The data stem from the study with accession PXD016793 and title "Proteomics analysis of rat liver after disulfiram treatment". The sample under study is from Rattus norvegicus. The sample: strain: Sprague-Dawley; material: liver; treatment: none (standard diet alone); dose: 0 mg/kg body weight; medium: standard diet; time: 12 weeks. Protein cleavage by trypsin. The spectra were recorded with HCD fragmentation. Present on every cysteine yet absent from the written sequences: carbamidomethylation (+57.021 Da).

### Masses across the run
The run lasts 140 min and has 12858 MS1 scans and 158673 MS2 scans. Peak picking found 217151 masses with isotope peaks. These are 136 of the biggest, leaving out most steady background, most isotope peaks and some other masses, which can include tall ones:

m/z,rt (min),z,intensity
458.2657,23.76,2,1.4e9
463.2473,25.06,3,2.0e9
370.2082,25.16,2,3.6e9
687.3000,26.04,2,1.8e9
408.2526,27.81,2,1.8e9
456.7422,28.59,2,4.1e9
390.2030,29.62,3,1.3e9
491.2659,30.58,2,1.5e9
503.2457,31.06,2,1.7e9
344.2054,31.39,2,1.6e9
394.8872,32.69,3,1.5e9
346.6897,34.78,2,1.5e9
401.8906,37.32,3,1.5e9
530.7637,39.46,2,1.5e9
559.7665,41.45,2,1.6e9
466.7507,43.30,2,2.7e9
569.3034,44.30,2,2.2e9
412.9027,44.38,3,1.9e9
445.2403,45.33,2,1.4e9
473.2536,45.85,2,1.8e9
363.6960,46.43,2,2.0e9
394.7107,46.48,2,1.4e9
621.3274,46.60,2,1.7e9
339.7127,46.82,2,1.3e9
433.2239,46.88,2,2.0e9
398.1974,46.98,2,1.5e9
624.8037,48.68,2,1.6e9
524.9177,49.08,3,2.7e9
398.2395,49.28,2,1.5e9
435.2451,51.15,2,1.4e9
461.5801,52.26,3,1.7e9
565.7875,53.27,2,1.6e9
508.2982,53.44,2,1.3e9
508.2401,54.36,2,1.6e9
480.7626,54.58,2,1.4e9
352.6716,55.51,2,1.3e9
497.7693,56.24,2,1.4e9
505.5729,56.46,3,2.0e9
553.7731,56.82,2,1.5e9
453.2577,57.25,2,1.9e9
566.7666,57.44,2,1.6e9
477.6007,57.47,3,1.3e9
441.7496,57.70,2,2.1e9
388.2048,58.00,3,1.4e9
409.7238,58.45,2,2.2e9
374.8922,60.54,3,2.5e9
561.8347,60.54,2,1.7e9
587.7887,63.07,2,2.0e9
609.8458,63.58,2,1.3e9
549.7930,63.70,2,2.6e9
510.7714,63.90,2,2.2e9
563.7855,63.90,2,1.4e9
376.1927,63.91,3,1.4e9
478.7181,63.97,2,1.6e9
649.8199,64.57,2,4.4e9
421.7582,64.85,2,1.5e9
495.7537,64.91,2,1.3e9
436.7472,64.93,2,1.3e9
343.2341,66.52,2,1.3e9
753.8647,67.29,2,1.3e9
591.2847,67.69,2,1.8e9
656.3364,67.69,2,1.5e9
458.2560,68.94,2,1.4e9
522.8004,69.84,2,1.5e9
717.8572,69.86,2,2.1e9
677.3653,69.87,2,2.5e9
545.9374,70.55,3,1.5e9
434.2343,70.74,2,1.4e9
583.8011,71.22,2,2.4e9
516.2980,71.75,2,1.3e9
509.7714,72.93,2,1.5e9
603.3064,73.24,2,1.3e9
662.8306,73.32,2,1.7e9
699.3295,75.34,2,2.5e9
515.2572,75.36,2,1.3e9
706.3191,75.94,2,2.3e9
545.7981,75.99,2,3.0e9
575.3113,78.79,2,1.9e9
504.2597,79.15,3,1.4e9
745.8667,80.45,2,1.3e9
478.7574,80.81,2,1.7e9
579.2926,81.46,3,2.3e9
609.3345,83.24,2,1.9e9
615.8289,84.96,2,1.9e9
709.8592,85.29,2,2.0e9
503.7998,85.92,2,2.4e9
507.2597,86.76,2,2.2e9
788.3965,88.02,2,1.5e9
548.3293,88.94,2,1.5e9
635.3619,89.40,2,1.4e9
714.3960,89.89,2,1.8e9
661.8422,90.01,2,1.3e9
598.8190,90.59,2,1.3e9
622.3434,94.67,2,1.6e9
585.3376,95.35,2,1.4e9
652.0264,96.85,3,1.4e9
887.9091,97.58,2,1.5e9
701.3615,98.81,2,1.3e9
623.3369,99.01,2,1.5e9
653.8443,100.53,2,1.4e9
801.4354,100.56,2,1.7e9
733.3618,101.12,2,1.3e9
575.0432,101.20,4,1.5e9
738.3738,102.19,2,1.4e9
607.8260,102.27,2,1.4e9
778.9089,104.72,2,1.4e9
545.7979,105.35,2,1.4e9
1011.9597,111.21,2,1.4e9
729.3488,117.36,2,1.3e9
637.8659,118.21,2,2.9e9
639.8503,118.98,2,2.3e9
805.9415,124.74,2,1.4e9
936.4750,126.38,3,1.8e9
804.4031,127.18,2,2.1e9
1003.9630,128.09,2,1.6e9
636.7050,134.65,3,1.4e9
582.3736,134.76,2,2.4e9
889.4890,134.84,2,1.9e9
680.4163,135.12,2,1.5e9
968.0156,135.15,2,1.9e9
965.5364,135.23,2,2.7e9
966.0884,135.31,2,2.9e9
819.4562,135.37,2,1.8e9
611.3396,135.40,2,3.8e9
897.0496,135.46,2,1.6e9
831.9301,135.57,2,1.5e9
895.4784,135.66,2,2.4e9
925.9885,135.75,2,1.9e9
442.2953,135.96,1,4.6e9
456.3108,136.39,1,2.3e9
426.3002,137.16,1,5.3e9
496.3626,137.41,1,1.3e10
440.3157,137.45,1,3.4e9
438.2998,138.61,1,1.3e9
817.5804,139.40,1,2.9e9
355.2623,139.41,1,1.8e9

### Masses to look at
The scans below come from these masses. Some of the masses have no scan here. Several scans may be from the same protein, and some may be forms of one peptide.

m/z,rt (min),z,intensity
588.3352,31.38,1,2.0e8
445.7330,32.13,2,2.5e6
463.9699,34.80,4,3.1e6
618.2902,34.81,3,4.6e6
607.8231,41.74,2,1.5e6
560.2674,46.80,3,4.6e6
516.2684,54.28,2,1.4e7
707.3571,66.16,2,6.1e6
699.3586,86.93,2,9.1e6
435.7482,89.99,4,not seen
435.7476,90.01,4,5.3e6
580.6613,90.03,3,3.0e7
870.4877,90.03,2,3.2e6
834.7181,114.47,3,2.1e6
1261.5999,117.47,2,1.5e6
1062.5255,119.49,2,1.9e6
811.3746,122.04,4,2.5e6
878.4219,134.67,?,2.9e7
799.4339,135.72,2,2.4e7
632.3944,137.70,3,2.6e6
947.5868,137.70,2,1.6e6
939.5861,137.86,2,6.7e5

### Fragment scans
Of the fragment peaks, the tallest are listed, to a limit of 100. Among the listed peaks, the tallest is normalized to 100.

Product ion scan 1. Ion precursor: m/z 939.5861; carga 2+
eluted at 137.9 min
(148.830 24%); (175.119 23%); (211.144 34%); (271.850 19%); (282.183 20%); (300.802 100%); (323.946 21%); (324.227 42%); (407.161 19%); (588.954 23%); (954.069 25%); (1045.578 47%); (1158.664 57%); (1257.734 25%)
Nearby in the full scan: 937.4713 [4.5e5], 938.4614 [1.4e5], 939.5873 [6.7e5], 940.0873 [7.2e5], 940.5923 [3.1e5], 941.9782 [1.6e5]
Proposed sequence: LAPLLLVLAQLINMSLR (confidence 0.90)
Source protein: UDP-glucose:glycoprotein glucosyltransferase 1 (Uggt1, Q9JLA3)
Assigned peaks:
mz,ion
175.12,y1
1045.58,y9
1158.66,y10
1257.73,y11
282.18,b3
324.23,int. PLL

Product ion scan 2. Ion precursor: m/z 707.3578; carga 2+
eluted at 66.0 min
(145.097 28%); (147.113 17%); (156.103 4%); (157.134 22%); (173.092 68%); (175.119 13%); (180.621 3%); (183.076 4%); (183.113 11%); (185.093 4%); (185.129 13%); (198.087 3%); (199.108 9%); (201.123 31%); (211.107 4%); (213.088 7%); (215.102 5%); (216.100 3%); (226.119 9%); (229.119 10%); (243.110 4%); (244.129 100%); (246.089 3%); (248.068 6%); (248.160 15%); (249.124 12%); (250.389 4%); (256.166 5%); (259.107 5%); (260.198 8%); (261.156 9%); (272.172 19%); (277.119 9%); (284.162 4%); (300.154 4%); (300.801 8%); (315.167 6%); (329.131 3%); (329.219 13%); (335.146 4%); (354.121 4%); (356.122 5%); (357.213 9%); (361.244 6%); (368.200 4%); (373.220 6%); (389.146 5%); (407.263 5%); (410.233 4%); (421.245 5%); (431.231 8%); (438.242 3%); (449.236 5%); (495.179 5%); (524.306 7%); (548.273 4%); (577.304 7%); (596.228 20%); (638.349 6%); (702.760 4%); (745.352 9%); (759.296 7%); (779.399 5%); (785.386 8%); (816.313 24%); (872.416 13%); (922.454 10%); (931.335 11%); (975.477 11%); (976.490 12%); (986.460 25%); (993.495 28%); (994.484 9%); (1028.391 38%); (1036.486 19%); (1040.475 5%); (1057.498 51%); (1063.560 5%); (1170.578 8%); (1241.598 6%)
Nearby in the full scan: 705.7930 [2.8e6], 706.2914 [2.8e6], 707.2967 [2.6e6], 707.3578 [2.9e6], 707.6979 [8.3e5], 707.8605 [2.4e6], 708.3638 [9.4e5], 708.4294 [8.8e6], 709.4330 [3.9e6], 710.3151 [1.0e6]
Proposed sequence: TAAIANSM(ox)NYLTK (confidence 0.99)
Source protein: UDP-glucose:glycoprotein glucosyltransferase 1 (Uggt1, Q9JLA3)
Assigned peaks:
mz,ion
147.11,y1
248.16,y2
361.24,y3
524.31,y4
638.35,y5
785.39,y6
872.42,y7
986.46,y8
1057.50,y9
1170.58,y10
173.09,b2
244.13,b3
357.21,b4
993.50,y9-CH4SO
1040.48,y9-NH3
226.12,b3-H2O
145.10,a2
329.22,a4
157.13,int. AI-CO
185.13,int. AI
256.17,int. AAI

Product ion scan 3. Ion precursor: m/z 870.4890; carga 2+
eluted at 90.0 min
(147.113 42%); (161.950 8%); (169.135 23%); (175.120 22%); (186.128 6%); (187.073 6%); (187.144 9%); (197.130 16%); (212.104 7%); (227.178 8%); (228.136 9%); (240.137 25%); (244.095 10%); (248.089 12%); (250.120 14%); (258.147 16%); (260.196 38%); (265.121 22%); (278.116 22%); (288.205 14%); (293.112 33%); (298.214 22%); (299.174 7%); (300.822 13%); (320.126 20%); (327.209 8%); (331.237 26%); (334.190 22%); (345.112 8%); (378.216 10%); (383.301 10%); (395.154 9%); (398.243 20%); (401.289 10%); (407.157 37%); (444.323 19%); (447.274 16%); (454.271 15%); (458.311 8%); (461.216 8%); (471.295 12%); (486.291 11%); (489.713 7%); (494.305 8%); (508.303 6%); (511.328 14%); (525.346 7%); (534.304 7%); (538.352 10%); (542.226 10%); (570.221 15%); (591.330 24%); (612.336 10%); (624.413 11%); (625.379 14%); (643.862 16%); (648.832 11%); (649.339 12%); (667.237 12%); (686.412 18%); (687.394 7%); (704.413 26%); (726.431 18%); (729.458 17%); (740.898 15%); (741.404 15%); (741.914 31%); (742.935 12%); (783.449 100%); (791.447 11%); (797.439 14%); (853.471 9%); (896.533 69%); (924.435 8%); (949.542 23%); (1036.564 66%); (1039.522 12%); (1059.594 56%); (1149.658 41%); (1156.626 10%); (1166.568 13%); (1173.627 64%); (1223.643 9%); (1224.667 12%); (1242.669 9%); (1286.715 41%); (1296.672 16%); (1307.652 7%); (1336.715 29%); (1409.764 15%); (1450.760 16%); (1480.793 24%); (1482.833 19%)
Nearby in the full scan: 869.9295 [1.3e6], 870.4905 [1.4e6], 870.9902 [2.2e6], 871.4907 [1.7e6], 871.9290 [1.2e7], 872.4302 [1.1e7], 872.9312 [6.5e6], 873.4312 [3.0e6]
Proposed sequence: KEPVHLSGYGVELAIK (confidence 0.99)
Source protein: UDP-glucose:glycoprotein glucosyltransferase 1 (Uggt1, Q9JLA3)
Assigned peaks:
mz,ion
147.11,y1
260.20,y2
331.24,y3
444.32,y4
729.46,y7
949.54,y9
1036.56,y10
1149.66,y11
1286.72,y12
643.86,y12²⁺
1482.83,y14
741.91,y14²⁺
258.15,b2
454.27,b4
591.33,b5
704.41,b6
791.45,b7
1296.67,b12
648.83,b12²⁺
1409.76,b13
1480.79,b14
740.90,b14²⁺
797.44,b15²⁺
240.14,b2-H2O
686.41,b6-H2O
687.39,b6-NH3
327.21,a3
278.12,int. GYG
298.21,int. LAI
334.19,int. PVH
447.27,int. PVHL
534.30,int. PVHLS
649.34,b12²⁺ isotope
741.40,b14²⁺ isotope

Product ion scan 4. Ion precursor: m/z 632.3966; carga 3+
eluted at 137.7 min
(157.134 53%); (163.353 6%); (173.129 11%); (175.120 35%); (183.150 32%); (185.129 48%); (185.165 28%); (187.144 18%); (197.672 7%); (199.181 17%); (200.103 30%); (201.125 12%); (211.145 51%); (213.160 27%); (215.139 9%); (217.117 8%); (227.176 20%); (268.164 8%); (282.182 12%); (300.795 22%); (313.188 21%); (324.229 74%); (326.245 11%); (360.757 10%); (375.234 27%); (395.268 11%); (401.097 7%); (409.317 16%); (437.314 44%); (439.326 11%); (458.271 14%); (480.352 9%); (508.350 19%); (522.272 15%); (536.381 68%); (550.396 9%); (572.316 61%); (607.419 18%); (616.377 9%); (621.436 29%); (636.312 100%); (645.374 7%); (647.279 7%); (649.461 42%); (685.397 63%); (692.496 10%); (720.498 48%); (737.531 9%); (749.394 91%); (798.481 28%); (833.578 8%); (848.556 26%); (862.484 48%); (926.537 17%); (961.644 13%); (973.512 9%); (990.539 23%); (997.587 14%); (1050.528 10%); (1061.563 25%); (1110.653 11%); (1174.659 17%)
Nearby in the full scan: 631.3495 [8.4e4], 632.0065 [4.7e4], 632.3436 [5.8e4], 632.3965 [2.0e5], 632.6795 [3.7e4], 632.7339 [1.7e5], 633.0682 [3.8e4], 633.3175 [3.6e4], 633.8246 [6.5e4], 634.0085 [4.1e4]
Proposed sequence: LAPLLLVLAQLINM(ox)SLR selected as M+1 (confidence 0.90)
Source protein: UDP-glucose:glycoprotein glucosyltransferase 1 (Uggt1, Q9JLA3)
Assigned peaks:
mz,ion
175.12,y1
375.23,y3
522.27,y4
636.31,y5
749.39,y6
862.48,y7
990.54,y8
1061.56,y9
1174.66,y10
185.13,b2
282.18,b3
395.27,b4
508.35,b5
621.44,b6
720.50,b7
833.58,b8
458.27,y4-CH4SO
572.32,y5-CH4SO
926.54,y8-CH4SO
973.51,y8-NH3
685.40,y12-NH3²⁺
798.48,y14-NH3²⁺
157.13,a2
480.35,a5
173.13,int. SL-CO
183.15,int. PL-CO
185.17,int. LV-CO
199.18,int. LL-CO
200.10,int. AQ
201.13,int. SL
211.15,int. PL
213.16,int. LV
227.18,int. LL
313.19,int. LAQ
324.23,int. PLL
326.25,int. LLV
437.31,int. PLLL
439.33,int. LLLV
536.38,int. PLLLV
649.46,int. PLLLVL

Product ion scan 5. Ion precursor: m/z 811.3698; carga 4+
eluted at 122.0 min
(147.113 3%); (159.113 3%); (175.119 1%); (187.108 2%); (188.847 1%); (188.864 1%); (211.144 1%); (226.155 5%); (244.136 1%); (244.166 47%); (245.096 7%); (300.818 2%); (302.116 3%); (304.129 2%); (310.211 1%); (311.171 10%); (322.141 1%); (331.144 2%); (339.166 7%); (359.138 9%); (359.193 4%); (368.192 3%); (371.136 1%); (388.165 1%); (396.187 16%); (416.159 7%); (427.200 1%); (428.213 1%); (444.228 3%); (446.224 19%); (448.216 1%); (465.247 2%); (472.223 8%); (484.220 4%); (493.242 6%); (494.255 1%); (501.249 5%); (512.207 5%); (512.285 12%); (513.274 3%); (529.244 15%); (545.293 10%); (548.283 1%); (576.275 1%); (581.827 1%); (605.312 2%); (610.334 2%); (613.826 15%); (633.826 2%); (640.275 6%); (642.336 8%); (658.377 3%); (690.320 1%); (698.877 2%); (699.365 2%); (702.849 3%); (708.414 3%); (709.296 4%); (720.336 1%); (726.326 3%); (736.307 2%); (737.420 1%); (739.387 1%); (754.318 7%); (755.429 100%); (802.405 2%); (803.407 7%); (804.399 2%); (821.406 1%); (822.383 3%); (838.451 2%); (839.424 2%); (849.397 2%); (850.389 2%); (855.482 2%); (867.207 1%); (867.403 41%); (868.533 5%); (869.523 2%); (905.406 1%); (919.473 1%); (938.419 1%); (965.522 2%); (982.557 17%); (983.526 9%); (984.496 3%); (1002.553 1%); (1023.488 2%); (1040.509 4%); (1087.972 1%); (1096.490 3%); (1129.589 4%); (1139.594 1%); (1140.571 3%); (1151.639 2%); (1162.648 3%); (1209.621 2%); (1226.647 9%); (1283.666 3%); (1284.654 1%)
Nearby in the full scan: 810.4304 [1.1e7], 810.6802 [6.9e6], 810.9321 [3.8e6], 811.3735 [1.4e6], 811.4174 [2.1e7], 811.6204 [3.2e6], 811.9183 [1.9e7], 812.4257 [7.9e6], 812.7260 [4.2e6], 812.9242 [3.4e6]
Proposed sequence: SSFICNTLQPGCNSVCYDHFFPISHVR (confidence 0.90)
Source protein: Gap junction beta-1 protein (Gjb1, P08033)
Assigned peaks:
mz,ion
175.12,y1
708.41,y6
855.48,y7
1002.55,y8
1139.59,y9
1096.49,y18²⁺
322.14,b3
709.30,b6
838.45,y7-NH3
1087.97,y18-NH3²⁺
304.13,b3-H2O
905.41,b8-H2O

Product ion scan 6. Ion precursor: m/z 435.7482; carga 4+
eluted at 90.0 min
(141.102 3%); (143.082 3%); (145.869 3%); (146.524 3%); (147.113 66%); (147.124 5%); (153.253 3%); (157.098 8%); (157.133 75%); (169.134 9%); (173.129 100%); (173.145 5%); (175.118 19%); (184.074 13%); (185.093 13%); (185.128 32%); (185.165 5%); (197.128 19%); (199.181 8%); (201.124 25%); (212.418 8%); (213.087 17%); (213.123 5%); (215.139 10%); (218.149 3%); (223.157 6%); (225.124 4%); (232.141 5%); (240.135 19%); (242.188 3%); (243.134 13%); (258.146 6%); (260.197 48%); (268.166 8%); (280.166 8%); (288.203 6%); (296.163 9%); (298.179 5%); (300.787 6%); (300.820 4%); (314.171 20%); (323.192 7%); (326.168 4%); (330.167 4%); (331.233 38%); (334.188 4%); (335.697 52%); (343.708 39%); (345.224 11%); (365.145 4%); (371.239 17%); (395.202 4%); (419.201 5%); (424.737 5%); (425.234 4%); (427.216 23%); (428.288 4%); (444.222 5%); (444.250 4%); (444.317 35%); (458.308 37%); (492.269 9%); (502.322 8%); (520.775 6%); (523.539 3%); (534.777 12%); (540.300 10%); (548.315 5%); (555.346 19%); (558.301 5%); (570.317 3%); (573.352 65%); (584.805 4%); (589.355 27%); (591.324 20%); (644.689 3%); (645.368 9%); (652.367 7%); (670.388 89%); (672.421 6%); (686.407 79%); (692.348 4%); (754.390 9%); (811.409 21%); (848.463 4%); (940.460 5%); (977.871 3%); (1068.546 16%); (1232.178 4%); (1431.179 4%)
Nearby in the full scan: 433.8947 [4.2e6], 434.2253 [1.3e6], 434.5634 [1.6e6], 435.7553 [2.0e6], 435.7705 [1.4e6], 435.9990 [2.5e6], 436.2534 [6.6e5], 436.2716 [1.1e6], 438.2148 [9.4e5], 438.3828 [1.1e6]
The same neutral mass as scan 3, at another charge and at about the same time. Shared peaks include scan 3's b2, b5, y1, y2, y3 and y4.
Proposed sequence: KEPVHLSGYGVELAIK (confidence 0.99)
Source protein: UDP-glucose:glycoprotein glucosyltransferase 1 (Uggt1, Q9JLA3)
Assigned peaks:
mz,ion
147.11,y1
260.20,y2
331.23,y3
444.32,y4
672.42,y6
258.15,b2
591.32,b5
296.16,b5²⁺
848.46,b8
424.74,b8²⁺
1068.55,b10
534.78,b10²⁺
242.19,y2-H2O
555.35,y5-H2O
240.14,b2-H2O
314.17,int. ELA
326.17,int. EPV
334.19,int. PVH
365.15,int. SGYG
395.20,int. HLSG

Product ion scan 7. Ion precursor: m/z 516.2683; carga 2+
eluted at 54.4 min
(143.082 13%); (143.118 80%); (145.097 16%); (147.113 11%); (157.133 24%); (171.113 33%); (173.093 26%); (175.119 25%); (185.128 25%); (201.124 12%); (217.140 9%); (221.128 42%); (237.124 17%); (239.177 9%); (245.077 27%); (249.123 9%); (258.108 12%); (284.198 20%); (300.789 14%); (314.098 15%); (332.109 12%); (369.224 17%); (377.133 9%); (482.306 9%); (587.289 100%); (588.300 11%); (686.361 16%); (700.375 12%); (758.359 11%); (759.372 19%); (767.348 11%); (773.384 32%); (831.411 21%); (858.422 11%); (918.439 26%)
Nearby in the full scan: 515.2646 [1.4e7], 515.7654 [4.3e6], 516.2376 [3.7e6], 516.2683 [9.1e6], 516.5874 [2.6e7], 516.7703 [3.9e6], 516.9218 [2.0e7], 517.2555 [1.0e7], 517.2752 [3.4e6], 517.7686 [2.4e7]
Proposed sequence: ISMINNPSR (confidence 0.99)
Source protein: UDP-glucose:glycoprotein glucosyltransferase 1 (Uggt1, Q9JLA3)
Assigned peaks:
mz,ion
175.12,y1
237.12,y4²⁺
587.29,y5
700.38,y6
831.41,y7
918.44,y8
201.12,b2

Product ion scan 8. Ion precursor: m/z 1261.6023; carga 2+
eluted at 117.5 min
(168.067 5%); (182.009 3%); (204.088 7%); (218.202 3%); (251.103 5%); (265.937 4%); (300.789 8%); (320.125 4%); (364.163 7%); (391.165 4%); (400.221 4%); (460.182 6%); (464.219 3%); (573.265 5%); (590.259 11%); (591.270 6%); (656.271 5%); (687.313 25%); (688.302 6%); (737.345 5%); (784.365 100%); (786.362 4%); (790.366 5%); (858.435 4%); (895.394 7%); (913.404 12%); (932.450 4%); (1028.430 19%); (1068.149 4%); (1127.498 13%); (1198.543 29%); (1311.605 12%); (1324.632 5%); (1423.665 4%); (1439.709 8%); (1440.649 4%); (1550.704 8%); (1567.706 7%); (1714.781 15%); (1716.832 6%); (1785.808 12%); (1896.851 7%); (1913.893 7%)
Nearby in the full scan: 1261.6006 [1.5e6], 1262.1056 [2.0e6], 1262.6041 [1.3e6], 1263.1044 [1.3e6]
Proposed sequence: SYSASIQAFQQIAVDEPPPEGCK (confidence 0.99)
Source protein: UDP-glucose:glycoprotein glucosyltransferase 1 (Uggt1, Q9JLA3)
Assigned peaks:
mz,ion
364.16,y3
590.26,y5
687.31,y6
784.37,y7
913.40,y8
1028.43,y9
1127.50,y10
1198.54,y11
1311.61,y12
1439.71,y13
1714.78,y15
1913.89,y17
251.10,b2
737.35,b7
1324.63,b12
895.39,y8-H2O
1550.70,y14-NH3
1896.85,y17-NH3
320.13,b3-H2O
391.17,b4-H2O
591.27,b6-H2O
790.37,b8-H2O

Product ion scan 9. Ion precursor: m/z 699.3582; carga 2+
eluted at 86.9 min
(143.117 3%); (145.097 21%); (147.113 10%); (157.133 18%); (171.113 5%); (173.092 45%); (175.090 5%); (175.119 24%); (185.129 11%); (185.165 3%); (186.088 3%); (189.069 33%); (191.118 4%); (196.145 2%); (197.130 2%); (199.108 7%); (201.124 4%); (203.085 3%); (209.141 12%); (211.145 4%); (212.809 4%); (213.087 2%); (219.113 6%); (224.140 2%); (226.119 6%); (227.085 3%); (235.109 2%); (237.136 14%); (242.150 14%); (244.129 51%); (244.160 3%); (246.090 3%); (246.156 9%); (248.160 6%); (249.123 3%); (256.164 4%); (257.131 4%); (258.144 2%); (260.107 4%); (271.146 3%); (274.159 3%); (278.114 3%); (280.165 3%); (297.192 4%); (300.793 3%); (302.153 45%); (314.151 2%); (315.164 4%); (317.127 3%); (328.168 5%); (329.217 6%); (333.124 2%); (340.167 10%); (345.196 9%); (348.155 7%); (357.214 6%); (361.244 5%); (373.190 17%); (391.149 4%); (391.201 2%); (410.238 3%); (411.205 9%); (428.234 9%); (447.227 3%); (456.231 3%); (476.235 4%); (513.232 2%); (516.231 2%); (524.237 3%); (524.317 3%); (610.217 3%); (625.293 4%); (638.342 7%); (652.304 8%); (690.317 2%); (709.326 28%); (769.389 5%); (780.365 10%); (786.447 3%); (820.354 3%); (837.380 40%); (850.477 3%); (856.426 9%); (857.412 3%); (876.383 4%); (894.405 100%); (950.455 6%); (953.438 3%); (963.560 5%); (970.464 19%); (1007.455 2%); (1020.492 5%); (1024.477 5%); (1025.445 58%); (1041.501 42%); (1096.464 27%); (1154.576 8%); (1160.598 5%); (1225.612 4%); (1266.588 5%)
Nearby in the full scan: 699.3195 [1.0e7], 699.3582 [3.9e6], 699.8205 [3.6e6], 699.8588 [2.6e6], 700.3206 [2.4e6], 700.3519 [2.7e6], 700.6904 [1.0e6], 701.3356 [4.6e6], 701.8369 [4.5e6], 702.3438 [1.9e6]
Against scan 2, this peptide measures about 16.00 Da lighter. Recurring here: that scan's b2, b3, b4, y1, y2, y3, y4 and y5. Moved by the same mass: that scan's y6 to 769.39, y7 to 856.43, y8 to 970.46, y9 to 1041.50, y10 to 1154.58.
Proposed sequence: TAAIANSMNYLTK (confidence 0.99)
Source protein: UDP-glucose:glycoprotein glucosyltransferase 1 (Uggt1, Q9JLA3)
Assigned peaks:
mz,ion
147.11,y1
248.16,y2
361.24,y3
524.32,y4
638.34,y5
769.39,y6
856.43,y7
970.46,y8
1041.50,y9
1154.58,y10
1225.61,y11
173.09,b2
244.13,b3
357.21,b4
953.44,y8-NH3
1024.48,y9-NH3
226.12,b3-H2O
410.24,b5-H2O
145.10,a2
329.22,a4
256.16,int. AAI
333.12,int. NSM

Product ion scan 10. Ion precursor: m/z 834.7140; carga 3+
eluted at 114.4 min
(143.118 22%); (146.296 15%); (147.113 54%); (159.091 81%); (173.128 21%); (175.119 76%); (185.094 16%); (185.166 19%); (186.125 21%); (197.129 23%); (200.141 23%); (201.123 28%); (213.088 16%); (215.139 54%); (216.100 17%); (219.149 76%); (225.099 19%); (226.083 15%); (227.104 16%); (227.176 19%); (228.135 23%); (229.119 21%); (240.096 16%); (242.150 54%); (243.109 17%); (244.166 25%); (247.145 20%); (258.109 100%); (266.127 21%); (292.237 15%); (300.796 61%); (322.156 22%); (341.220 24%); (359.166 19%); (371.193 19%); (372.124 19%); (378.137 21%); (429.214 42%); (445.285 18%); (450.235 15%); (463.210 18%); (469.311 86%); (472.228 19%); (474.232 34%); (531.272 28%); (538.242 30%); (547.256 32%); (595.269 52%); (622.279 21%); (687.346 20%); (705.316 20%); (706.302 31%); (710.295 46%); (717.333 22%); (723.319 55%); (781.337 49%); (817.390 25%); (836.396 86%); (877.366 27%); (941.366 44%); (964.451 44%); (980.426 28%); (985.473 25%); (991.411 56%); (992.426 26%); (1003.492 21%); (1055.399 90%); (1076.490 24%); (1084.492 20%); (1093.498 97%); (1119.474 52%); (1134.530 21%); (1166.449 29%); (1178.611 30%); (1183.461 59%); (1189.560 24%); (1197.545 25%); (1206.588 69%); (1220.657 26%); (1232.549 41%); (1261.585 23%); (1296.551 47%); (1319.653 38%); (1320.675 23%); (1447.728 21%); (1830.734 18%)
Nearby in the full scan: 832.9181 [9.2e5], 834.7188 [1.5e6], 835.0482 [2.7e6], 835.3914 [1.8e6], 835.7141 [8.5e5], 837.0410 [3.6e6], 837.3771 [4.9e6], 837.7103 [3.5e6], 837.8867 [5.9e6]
Proposed sequence: HQNQNTIQELLQNCADCLM(ox)R (confidence 0.99)
Source protein: Desmoplakin (Dsp, F1LMV6)
Assigned peaks:
mz,ion
175.12,y1
322.16,y2
595.27,y4
710.30,y5
781.34,y6
941.37,y7
1055.40,y8
1183.46,y9
1296.55,y10
705.32,y11²⁺
266.13,b2
622.28,b5
723.32,b6
836.40,b7
964.45,b8
1093.50,b9
547.26,b9²⁺
1206.59,b10
1319.65,b11
1447.73,b12
531.27,y4-CH4SO
717.33,y6-CH4SO
877.37,y7-CH4SO
991.41,y8-CH4SO
1119.47,y9-CH4SO
1166.45,y9-NH3
1232.55,y10-CH4SO
706.30,b6-NH3
1076.49,b9-NH3
538.24,b9-H2O²⁺
1189.56,b10-NH3
371.19,int. IQE

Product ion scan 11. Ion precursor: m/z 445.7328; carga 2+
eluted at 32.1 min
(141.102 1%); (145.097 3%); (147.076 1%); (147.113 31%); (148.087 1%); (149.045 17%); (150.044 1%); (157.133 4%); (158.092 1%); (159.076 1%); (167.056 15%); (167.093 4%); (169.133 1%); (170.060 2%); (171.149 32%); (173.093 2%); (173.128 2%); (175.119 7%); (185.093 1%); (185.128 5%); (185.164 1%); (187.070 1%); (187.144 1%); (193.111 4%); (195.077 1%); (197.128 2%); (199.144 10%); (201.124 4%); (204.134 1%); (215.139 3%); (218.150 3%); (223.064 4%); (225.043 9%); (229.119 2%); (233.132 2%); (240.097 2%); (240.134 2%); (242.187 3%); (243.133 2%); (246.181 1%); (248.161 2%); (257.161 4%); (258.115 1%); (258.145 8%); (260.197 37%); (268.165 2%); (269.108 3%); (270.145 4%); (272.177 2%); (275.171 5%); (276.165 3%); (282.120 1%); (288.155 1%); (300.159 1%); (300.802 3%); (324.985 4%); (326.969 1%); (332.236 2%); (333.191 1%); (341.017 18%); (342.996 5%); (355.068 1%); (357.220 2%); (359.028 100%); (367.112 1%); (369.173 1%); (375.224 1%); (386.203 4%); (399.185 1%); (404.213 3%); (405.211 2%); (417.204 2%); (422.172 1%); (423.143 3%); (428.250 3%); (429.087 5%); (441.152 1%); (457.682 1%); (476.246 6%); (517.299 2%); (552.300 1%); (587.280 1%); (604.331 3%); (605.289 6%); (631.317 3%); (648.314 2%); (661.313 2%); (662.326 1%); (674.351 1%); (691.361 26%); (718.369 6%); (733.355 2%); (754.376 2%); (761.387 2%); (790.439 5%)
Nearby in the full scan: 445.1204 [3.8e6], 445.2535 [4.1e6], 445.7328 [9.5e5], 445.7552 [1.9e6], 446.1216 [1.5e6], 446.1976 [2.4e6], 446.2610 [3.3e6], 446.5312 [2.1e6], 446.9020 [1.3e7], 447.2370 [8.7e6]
Proposed sequence: ATLEAETR (confidence 0.90)
Source protein: Desmoplakin (Dsp, F1LMV6)
Assigned peaks:
mz,ion
175.12,y1
276.17,y2
405.21,y3
476.25,y4
605.29,y5
718.37,y6
173.09,b2
158.09,y1-NH3
587.28,y5-H2O
268.17,b3-H2O
145.10,a2
Further peaks fit a co-eluting peptide: VVSSIEQK, charge 2, m/z 445.25; its peaks: y1 147.11, b2 199.14, y2 275.17, y3 404.21, y4 517.30, y5 604.33, y6 691.36

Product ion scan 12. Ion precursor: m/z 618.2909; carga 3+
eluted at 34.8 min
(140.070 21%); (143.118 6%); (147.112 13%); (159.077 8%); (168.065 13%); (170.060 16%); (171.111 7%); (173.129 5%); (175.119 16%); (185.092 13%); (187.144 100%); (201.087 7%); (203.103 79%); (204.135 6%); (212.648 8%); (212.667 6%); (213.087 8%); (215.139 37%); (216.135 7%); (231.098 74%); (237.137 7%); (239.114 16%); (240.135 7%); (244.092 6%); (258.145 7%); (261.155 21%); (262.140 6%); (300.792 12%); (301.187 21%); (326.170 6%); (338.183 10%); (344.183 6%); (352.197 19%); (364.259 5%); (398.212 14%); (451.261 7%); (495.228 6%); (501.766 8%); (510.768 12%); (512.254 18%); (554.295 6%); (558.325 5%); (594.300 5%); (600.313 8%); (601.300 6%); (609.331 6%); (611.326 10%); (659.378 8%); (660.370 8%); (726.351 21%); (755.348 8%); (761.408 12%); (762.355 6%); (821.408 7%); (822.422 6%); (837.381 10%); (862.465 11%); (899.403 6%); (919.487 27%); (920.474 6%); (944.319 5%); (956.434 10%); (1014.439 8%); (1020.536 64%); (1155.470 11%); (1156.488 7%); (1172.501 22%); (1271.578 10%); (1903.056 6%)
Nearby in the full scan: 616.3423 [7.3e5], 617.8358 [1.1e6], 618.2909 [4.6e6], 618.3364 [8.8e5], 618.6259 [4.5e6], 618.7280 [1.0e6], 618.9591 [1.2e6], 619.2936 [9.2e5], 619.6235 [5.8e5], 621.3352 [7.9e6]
Proposed sequence: TEITHVGTCQDVNHNK (confidence 0.99)
Source protein: Desmoplakin (Dsp, F1LMV6)
Assigned peaks:
mz,ion
147.11,y1
261.16,y2
398.21,y3
512.25,y4
611.33,y5
726.35,y6
1014.44,y8
1172.50,y10
1271.58,y11
755.35,y13²⁺
231.10,b2
344.18,b3
495.23,y4-NH3
594.30,y5-NH3
837.38,y7-NH3
1155.47,y10-NH3
213.09,b2-H2O
326.17,b3-H2O
821.41,b8-H2O
203.10,a2
240.14,int. VGT-H2O
258.15,int. VGT
338.18,int. THV
352.20,int. ITH

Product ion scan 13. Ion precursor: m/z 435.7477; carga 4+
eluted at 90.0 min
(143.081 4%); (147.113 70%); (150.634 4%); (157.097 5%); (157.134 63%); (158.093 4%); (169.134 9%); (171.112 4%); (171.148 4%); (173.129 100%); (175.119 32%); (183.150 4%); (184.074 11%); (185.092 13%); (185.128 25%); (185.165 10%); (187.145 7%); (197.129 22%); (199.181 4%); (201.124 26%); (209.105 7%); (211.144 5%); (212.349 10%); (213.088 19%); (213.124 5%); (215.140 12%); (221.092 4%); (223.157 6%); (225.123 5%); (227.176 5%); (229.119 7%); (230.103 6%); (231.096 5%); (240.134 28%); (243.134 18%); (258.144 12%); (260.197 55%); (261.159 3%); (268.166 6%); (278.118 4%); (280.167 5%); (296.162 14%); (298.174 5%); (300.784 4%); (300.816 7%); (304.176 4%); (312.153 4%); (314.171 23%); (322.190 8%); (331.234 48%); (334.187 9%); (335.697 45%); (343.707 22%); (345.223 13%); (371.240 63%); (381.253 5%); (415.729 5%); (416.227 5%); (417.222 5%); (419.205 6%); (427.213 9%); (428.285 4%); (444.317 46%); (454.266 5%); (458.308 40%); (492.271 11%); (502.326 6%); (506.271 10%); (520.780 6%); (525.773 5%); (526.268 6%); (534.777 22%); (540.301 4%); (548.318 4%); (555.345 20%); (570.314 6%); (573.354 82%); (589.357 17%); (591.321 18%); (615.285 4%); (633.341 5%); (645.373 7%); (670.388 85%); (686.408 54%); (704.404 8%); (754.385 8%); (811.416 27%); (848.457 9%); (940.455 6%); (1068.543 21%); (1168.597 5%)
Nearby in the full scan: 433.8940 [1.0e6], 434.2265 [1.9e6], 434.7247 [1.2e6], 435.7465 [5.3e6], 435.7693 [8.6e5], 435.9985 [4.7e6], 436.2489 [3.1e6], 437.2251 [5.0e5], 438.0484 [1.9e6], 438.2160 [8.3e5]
The same neutral mass as scan 3, in a different charge state and at about the same time. Shared peaks include scan 3's b2, b4, b5, b6, y1, y2, y3 and y4.
Proposed sequence: KEPVHLSGYGVELAIK (confidence 0.99)
Source protein: UDP-glucose:glycoprotein glucosyltransferase 1 (Uggt1, Q9JLA3)
Assigned peaks:
mz,ion
147.11,y1
260.20,y2
331.23,y3
444.32,y4
573.35,y5
258.14,b2
454.27,b4
591.32,b5
296.16,b5²⁺
704.40,b6
848.46,b8
506.27,b9²⁺
1068.54,b10
534.78,b10²⁺
555.35,y5-H2O
240.13,b2-H2O
686.41,b6-H2O
343.71,b6-H2O²⁺
415.73,b8-H2O²⁺
416.23,b8-NH3²⁺
525.77,b10-H2O²⁺
526.27,b10-NH3²⁺
314.17,int. ELA
334.19,int. PVH

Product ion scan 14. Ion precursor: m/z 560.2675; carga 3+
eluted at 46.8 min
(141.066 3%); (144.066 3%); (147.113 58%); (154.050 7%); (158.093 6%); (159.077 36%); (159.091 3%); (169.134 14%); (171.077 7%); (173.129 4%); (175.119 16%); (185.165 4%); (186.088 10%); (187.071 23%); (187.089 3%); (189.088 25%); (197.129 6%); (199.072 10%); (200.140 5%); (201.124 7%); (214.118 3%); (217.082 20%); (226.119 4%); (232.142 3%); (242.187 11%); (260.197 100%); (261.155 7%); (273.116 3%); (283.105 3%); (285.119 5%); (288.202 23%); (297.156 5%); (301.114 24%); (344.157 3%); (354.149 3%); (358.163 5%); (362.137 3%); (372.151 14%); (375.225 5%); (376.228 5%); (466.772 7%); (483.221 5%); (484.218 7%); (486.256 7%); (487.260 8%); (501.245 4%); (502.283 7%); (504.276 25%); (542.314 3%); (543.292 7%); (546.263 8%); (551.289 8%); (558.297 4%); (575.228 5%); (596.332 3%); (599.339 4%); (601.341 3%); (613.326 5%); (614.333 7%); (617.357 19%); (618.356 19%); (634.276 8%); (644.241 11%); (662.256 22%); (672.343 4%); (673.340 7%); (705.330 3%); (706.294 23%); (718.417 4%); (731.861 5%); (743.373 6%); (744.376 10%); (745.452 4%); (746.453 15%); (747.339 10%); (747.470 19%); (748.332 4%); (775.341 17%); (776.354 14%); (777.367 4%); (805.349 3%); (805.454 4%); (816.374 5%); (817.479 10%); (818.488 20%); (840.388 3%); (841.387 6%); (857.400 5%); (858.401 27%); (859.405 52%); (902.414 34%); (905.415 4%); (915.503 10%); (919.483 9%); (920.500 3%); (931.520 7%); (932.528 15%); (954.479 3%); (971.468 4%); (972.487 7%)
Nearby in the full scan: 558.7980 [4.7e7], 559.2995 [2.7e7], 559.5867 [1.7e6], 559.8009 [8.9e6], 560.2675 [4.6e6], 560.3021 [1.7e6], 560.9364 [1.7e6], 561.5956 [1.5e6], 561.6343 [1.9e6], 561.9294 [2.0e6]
Proposed sequence: SEADNDKNSTISELR (confidence 0.99)
Source protein: Desmoplakin (Dsp, F1LMV6)
Assigned peaks:
mz,ion
175.12,y1
288.20,y2
504.28,y4
617.36,y5
718.42,y6
805.45,y7
919.48,y8
731.86,y13²⁺
217.08,b2
158.09,y1-NH3
487.26,y4-NH3
599.34,y5-H2O
199.07,b2-H2O
372.15,b7-NH3²⁺
189.09,a2
Further peaks fit a co-eluting peptide: DANAKLEDLK, charge 2, m/z 558.80; its peaks: y1 147.11, b2 187.07, y2 260.20, b3 301.11, y3 375.23, b6 613.33, b8 857.40

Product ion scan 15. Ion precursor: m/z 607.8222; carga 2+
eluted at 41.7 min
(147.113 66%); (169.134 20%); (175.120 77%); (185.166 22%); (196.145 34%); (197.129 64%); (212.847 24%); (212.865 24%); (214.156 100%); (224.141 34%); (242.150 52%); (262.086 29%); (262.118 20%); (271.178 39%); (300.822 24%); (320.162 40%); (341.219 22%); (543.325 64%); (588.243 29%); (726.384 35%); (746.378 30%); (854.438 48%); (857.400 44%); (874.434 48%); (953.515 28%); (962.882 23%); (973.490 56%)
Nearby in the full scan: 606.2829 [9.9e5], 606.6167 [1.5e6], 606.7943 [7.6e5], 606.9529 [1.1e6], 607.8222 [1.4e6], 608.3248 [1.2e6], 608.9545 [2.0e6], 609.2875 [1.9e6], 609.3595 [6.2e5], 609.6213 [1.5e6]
Proposed sequence: QLVQEQENVK (confidence 0.90)
Source protein: Desmoplakin (Dsp, F1LMV6)
Assigned peaks:
mz,ion
147.11,y1
746.38,y6
874.43,y7
973.49,y8
242.15,b2
341.22,b3
726.38,b6
857.40,y7-NH3
224.14,b2-H2O
214.16,a2

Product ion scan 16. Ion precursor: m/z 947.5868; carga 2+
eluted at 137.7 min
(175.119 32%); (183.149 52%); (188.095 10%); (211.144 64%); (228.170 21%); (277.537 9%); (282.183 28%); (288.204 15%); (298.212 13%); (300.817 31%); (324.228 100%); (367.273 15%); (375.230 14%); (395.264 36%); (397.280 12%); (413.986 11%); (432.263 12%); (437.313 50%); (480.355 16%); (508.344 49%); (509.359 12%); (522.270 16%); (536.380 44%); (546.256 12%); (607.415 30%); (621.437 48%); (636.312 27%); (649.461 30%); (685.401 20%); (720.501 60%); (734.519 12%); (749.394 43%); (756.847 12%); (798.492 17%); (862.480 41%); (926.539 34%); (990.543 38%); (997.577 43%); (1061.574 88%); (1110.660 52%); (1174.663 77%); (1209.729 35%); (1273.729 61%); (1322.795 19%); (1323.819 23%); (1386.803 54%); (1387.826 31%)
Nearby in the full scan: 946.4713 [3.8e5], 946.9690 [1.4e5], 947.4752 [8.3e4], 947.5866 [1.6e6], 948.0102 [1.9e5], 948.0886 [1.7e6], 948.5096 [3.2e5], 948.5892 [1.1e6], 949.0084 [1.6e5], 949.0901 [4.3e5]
Relative to scan 1, the neutral mass is about 16.00 Da heavier. Shared peaks include scan 1's b3 and y1. Moved by the same mass: scan 1's y9 to 1061.57, y10 to 1174.66, y11 to 1273.73.
Proposed sequence: LAPLLLVLAQLINM(ox)SLR (confidence 0.99)
Source protein: UDP-glucose:glycoprotein glucosyltransferase 1 (Uggt1, Q9JLA3)
Assigned peaks:
mz,ion
175.12,y1
288.20,y2
375.23,y3
522.27,y4
636.31,y5
749.39,y6
862.48,y7
990.54,y8
1061.57,y9
1174.66,y10
1273.73,y11
1386.80,y12
282.18,b3
395.26,b4
508.34,b5
621.44,b6
720.50,b7
926.54,y8-CH4SO
997.58,y9-CH4SO
1110.66,y10-CH4SO
1209.73,y11-CH4SO
685.40,y12-NH3²⁺
798.49,y14-NH3²⁺
480.36,a5
183.15,int. PL-CO
211.14,int. PL
324.23,int. PLL
397.28,int. LVLA
437.31,int. PLLL
536.38,int. PLLLV
649.46,int. PLLLVL

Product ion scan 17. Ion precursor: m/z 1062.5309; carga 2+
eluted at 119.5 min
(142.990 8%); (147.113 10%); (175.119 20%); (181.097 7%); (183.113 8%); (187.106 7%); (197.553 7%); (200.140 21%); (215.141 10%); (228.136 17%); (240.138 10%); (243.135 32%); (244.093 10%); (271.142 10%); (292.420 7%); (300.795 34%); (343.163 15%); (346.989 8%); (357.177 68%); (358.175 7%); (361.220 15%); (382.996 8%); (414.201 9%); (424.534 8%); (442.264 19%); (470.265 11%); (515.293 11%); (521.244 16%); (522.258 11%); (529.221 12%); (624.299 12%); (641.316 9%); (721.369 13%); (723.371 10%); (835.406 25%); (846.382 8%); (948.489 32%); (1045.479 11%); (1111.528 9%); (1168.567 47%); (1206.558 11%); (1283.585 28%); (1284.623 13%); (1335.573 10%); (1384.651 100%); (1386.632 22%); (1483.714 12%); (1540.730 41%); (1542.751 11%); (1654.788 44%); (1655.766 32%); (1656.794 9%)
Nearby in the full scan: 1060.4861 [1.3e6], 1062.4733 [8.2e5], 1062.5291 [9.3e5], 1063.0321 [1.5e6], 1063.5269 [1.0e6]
Proposed sequence: LENINGVTDGYLNSLCSVR (confidence 0.90)
Source protein: Desmoplakin (Dsp, F1LMV6)
Assigned peaks:
mz,ion
175.12,y1
361.22,y3
521.24,y4
721.37,y6
835.41,y7
948.49,y8
1168.57,y10
1283.59,y11
1384.65,y12
1483.71,y13
1540.73,y14
1654.79,y15
243.14,b2
357.18,b3
470.27,b4
641.32,b6
624.30,b6-NH3
723.37,b7-NH3
1386.63,b13-NH3
215.14,a2
442.26,a4
187.11,int. SV
200.14,int. NI-CO
228.14,int. NI
244.09,int. EN

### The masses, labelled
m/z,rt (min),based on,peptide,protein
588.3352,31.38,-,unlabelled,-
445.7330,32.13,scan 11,ATLEAETR,Dsp
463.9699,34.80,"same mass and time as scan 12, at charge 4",TEITHVGTCQDVNHNK,Dsp
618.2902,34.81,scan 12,TEITHVGTCQDVNHNK,Dsp
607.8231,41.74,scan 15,QLVQEQENVK,Dsp
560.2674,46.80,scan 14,SEADNDKNSTISELR,Dsp
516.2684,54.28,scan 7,ISMINNPSR,Uggt1
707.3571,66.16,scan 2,TAAIANSM(ox)NYLTK,Uggt1
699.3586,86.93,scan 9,TAAIANSMNYLTK,Uggt1
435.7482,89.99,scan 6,KEPVHLSGYGVELAIK,Uggt1
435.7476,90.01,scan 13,KEPVHLSGYGVELAIK,Uggt1
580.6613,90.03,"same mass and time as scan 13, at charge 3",KEPVHLSGYGVELAIK,Uggt1
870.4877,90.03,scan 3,KEPVHLSGYGVELAIK,Uggt1
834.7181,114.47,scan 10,HQNQNTIQELLQNCADCLM(ox)R,Dsp
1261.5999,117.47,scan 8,SYSASIQAFQQIAVDEPPPEGCK,Uggt1
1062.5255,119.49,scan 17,LENINGVTDGYLNSLCSVR,Dsp
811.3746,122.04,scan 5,SSFICNTLQPGCNSVCYDHFFPISHVR,Gjb1
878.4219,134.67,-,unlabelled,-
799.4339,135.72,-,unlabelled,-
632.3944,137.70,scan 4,LAPLLLVLAQLINM(ox)SLR selected as M+1,Uggt1
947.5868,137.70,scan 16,LAPLLLVLAQLINM(ox)SLR,Uggt1
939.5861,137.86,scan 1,LAPLLLVLAQLINMSLR,Uggt1

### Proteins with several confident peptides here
- Scans 1, 2, 3, 4, 6, 7, 8, 9, 13 and 16: 5 peptides of UDP-glucose:glycoprotein glucosyltransferase 1 (Uggt1, Q9JLA3). These scans cover residues 126-148, 236-251, 732-744, 793-801 and 1003-1019 of its 1551 residues.
- Scans 10, 11, 12, 14, 15 and 17: 6 peptides of Desmoplakin (Dsp, F1LMV6). These scans cover residues 74-93, 645-660, 760-778, 1674-1683, 1746-1760 and 1848-1855 of its 2877 residues.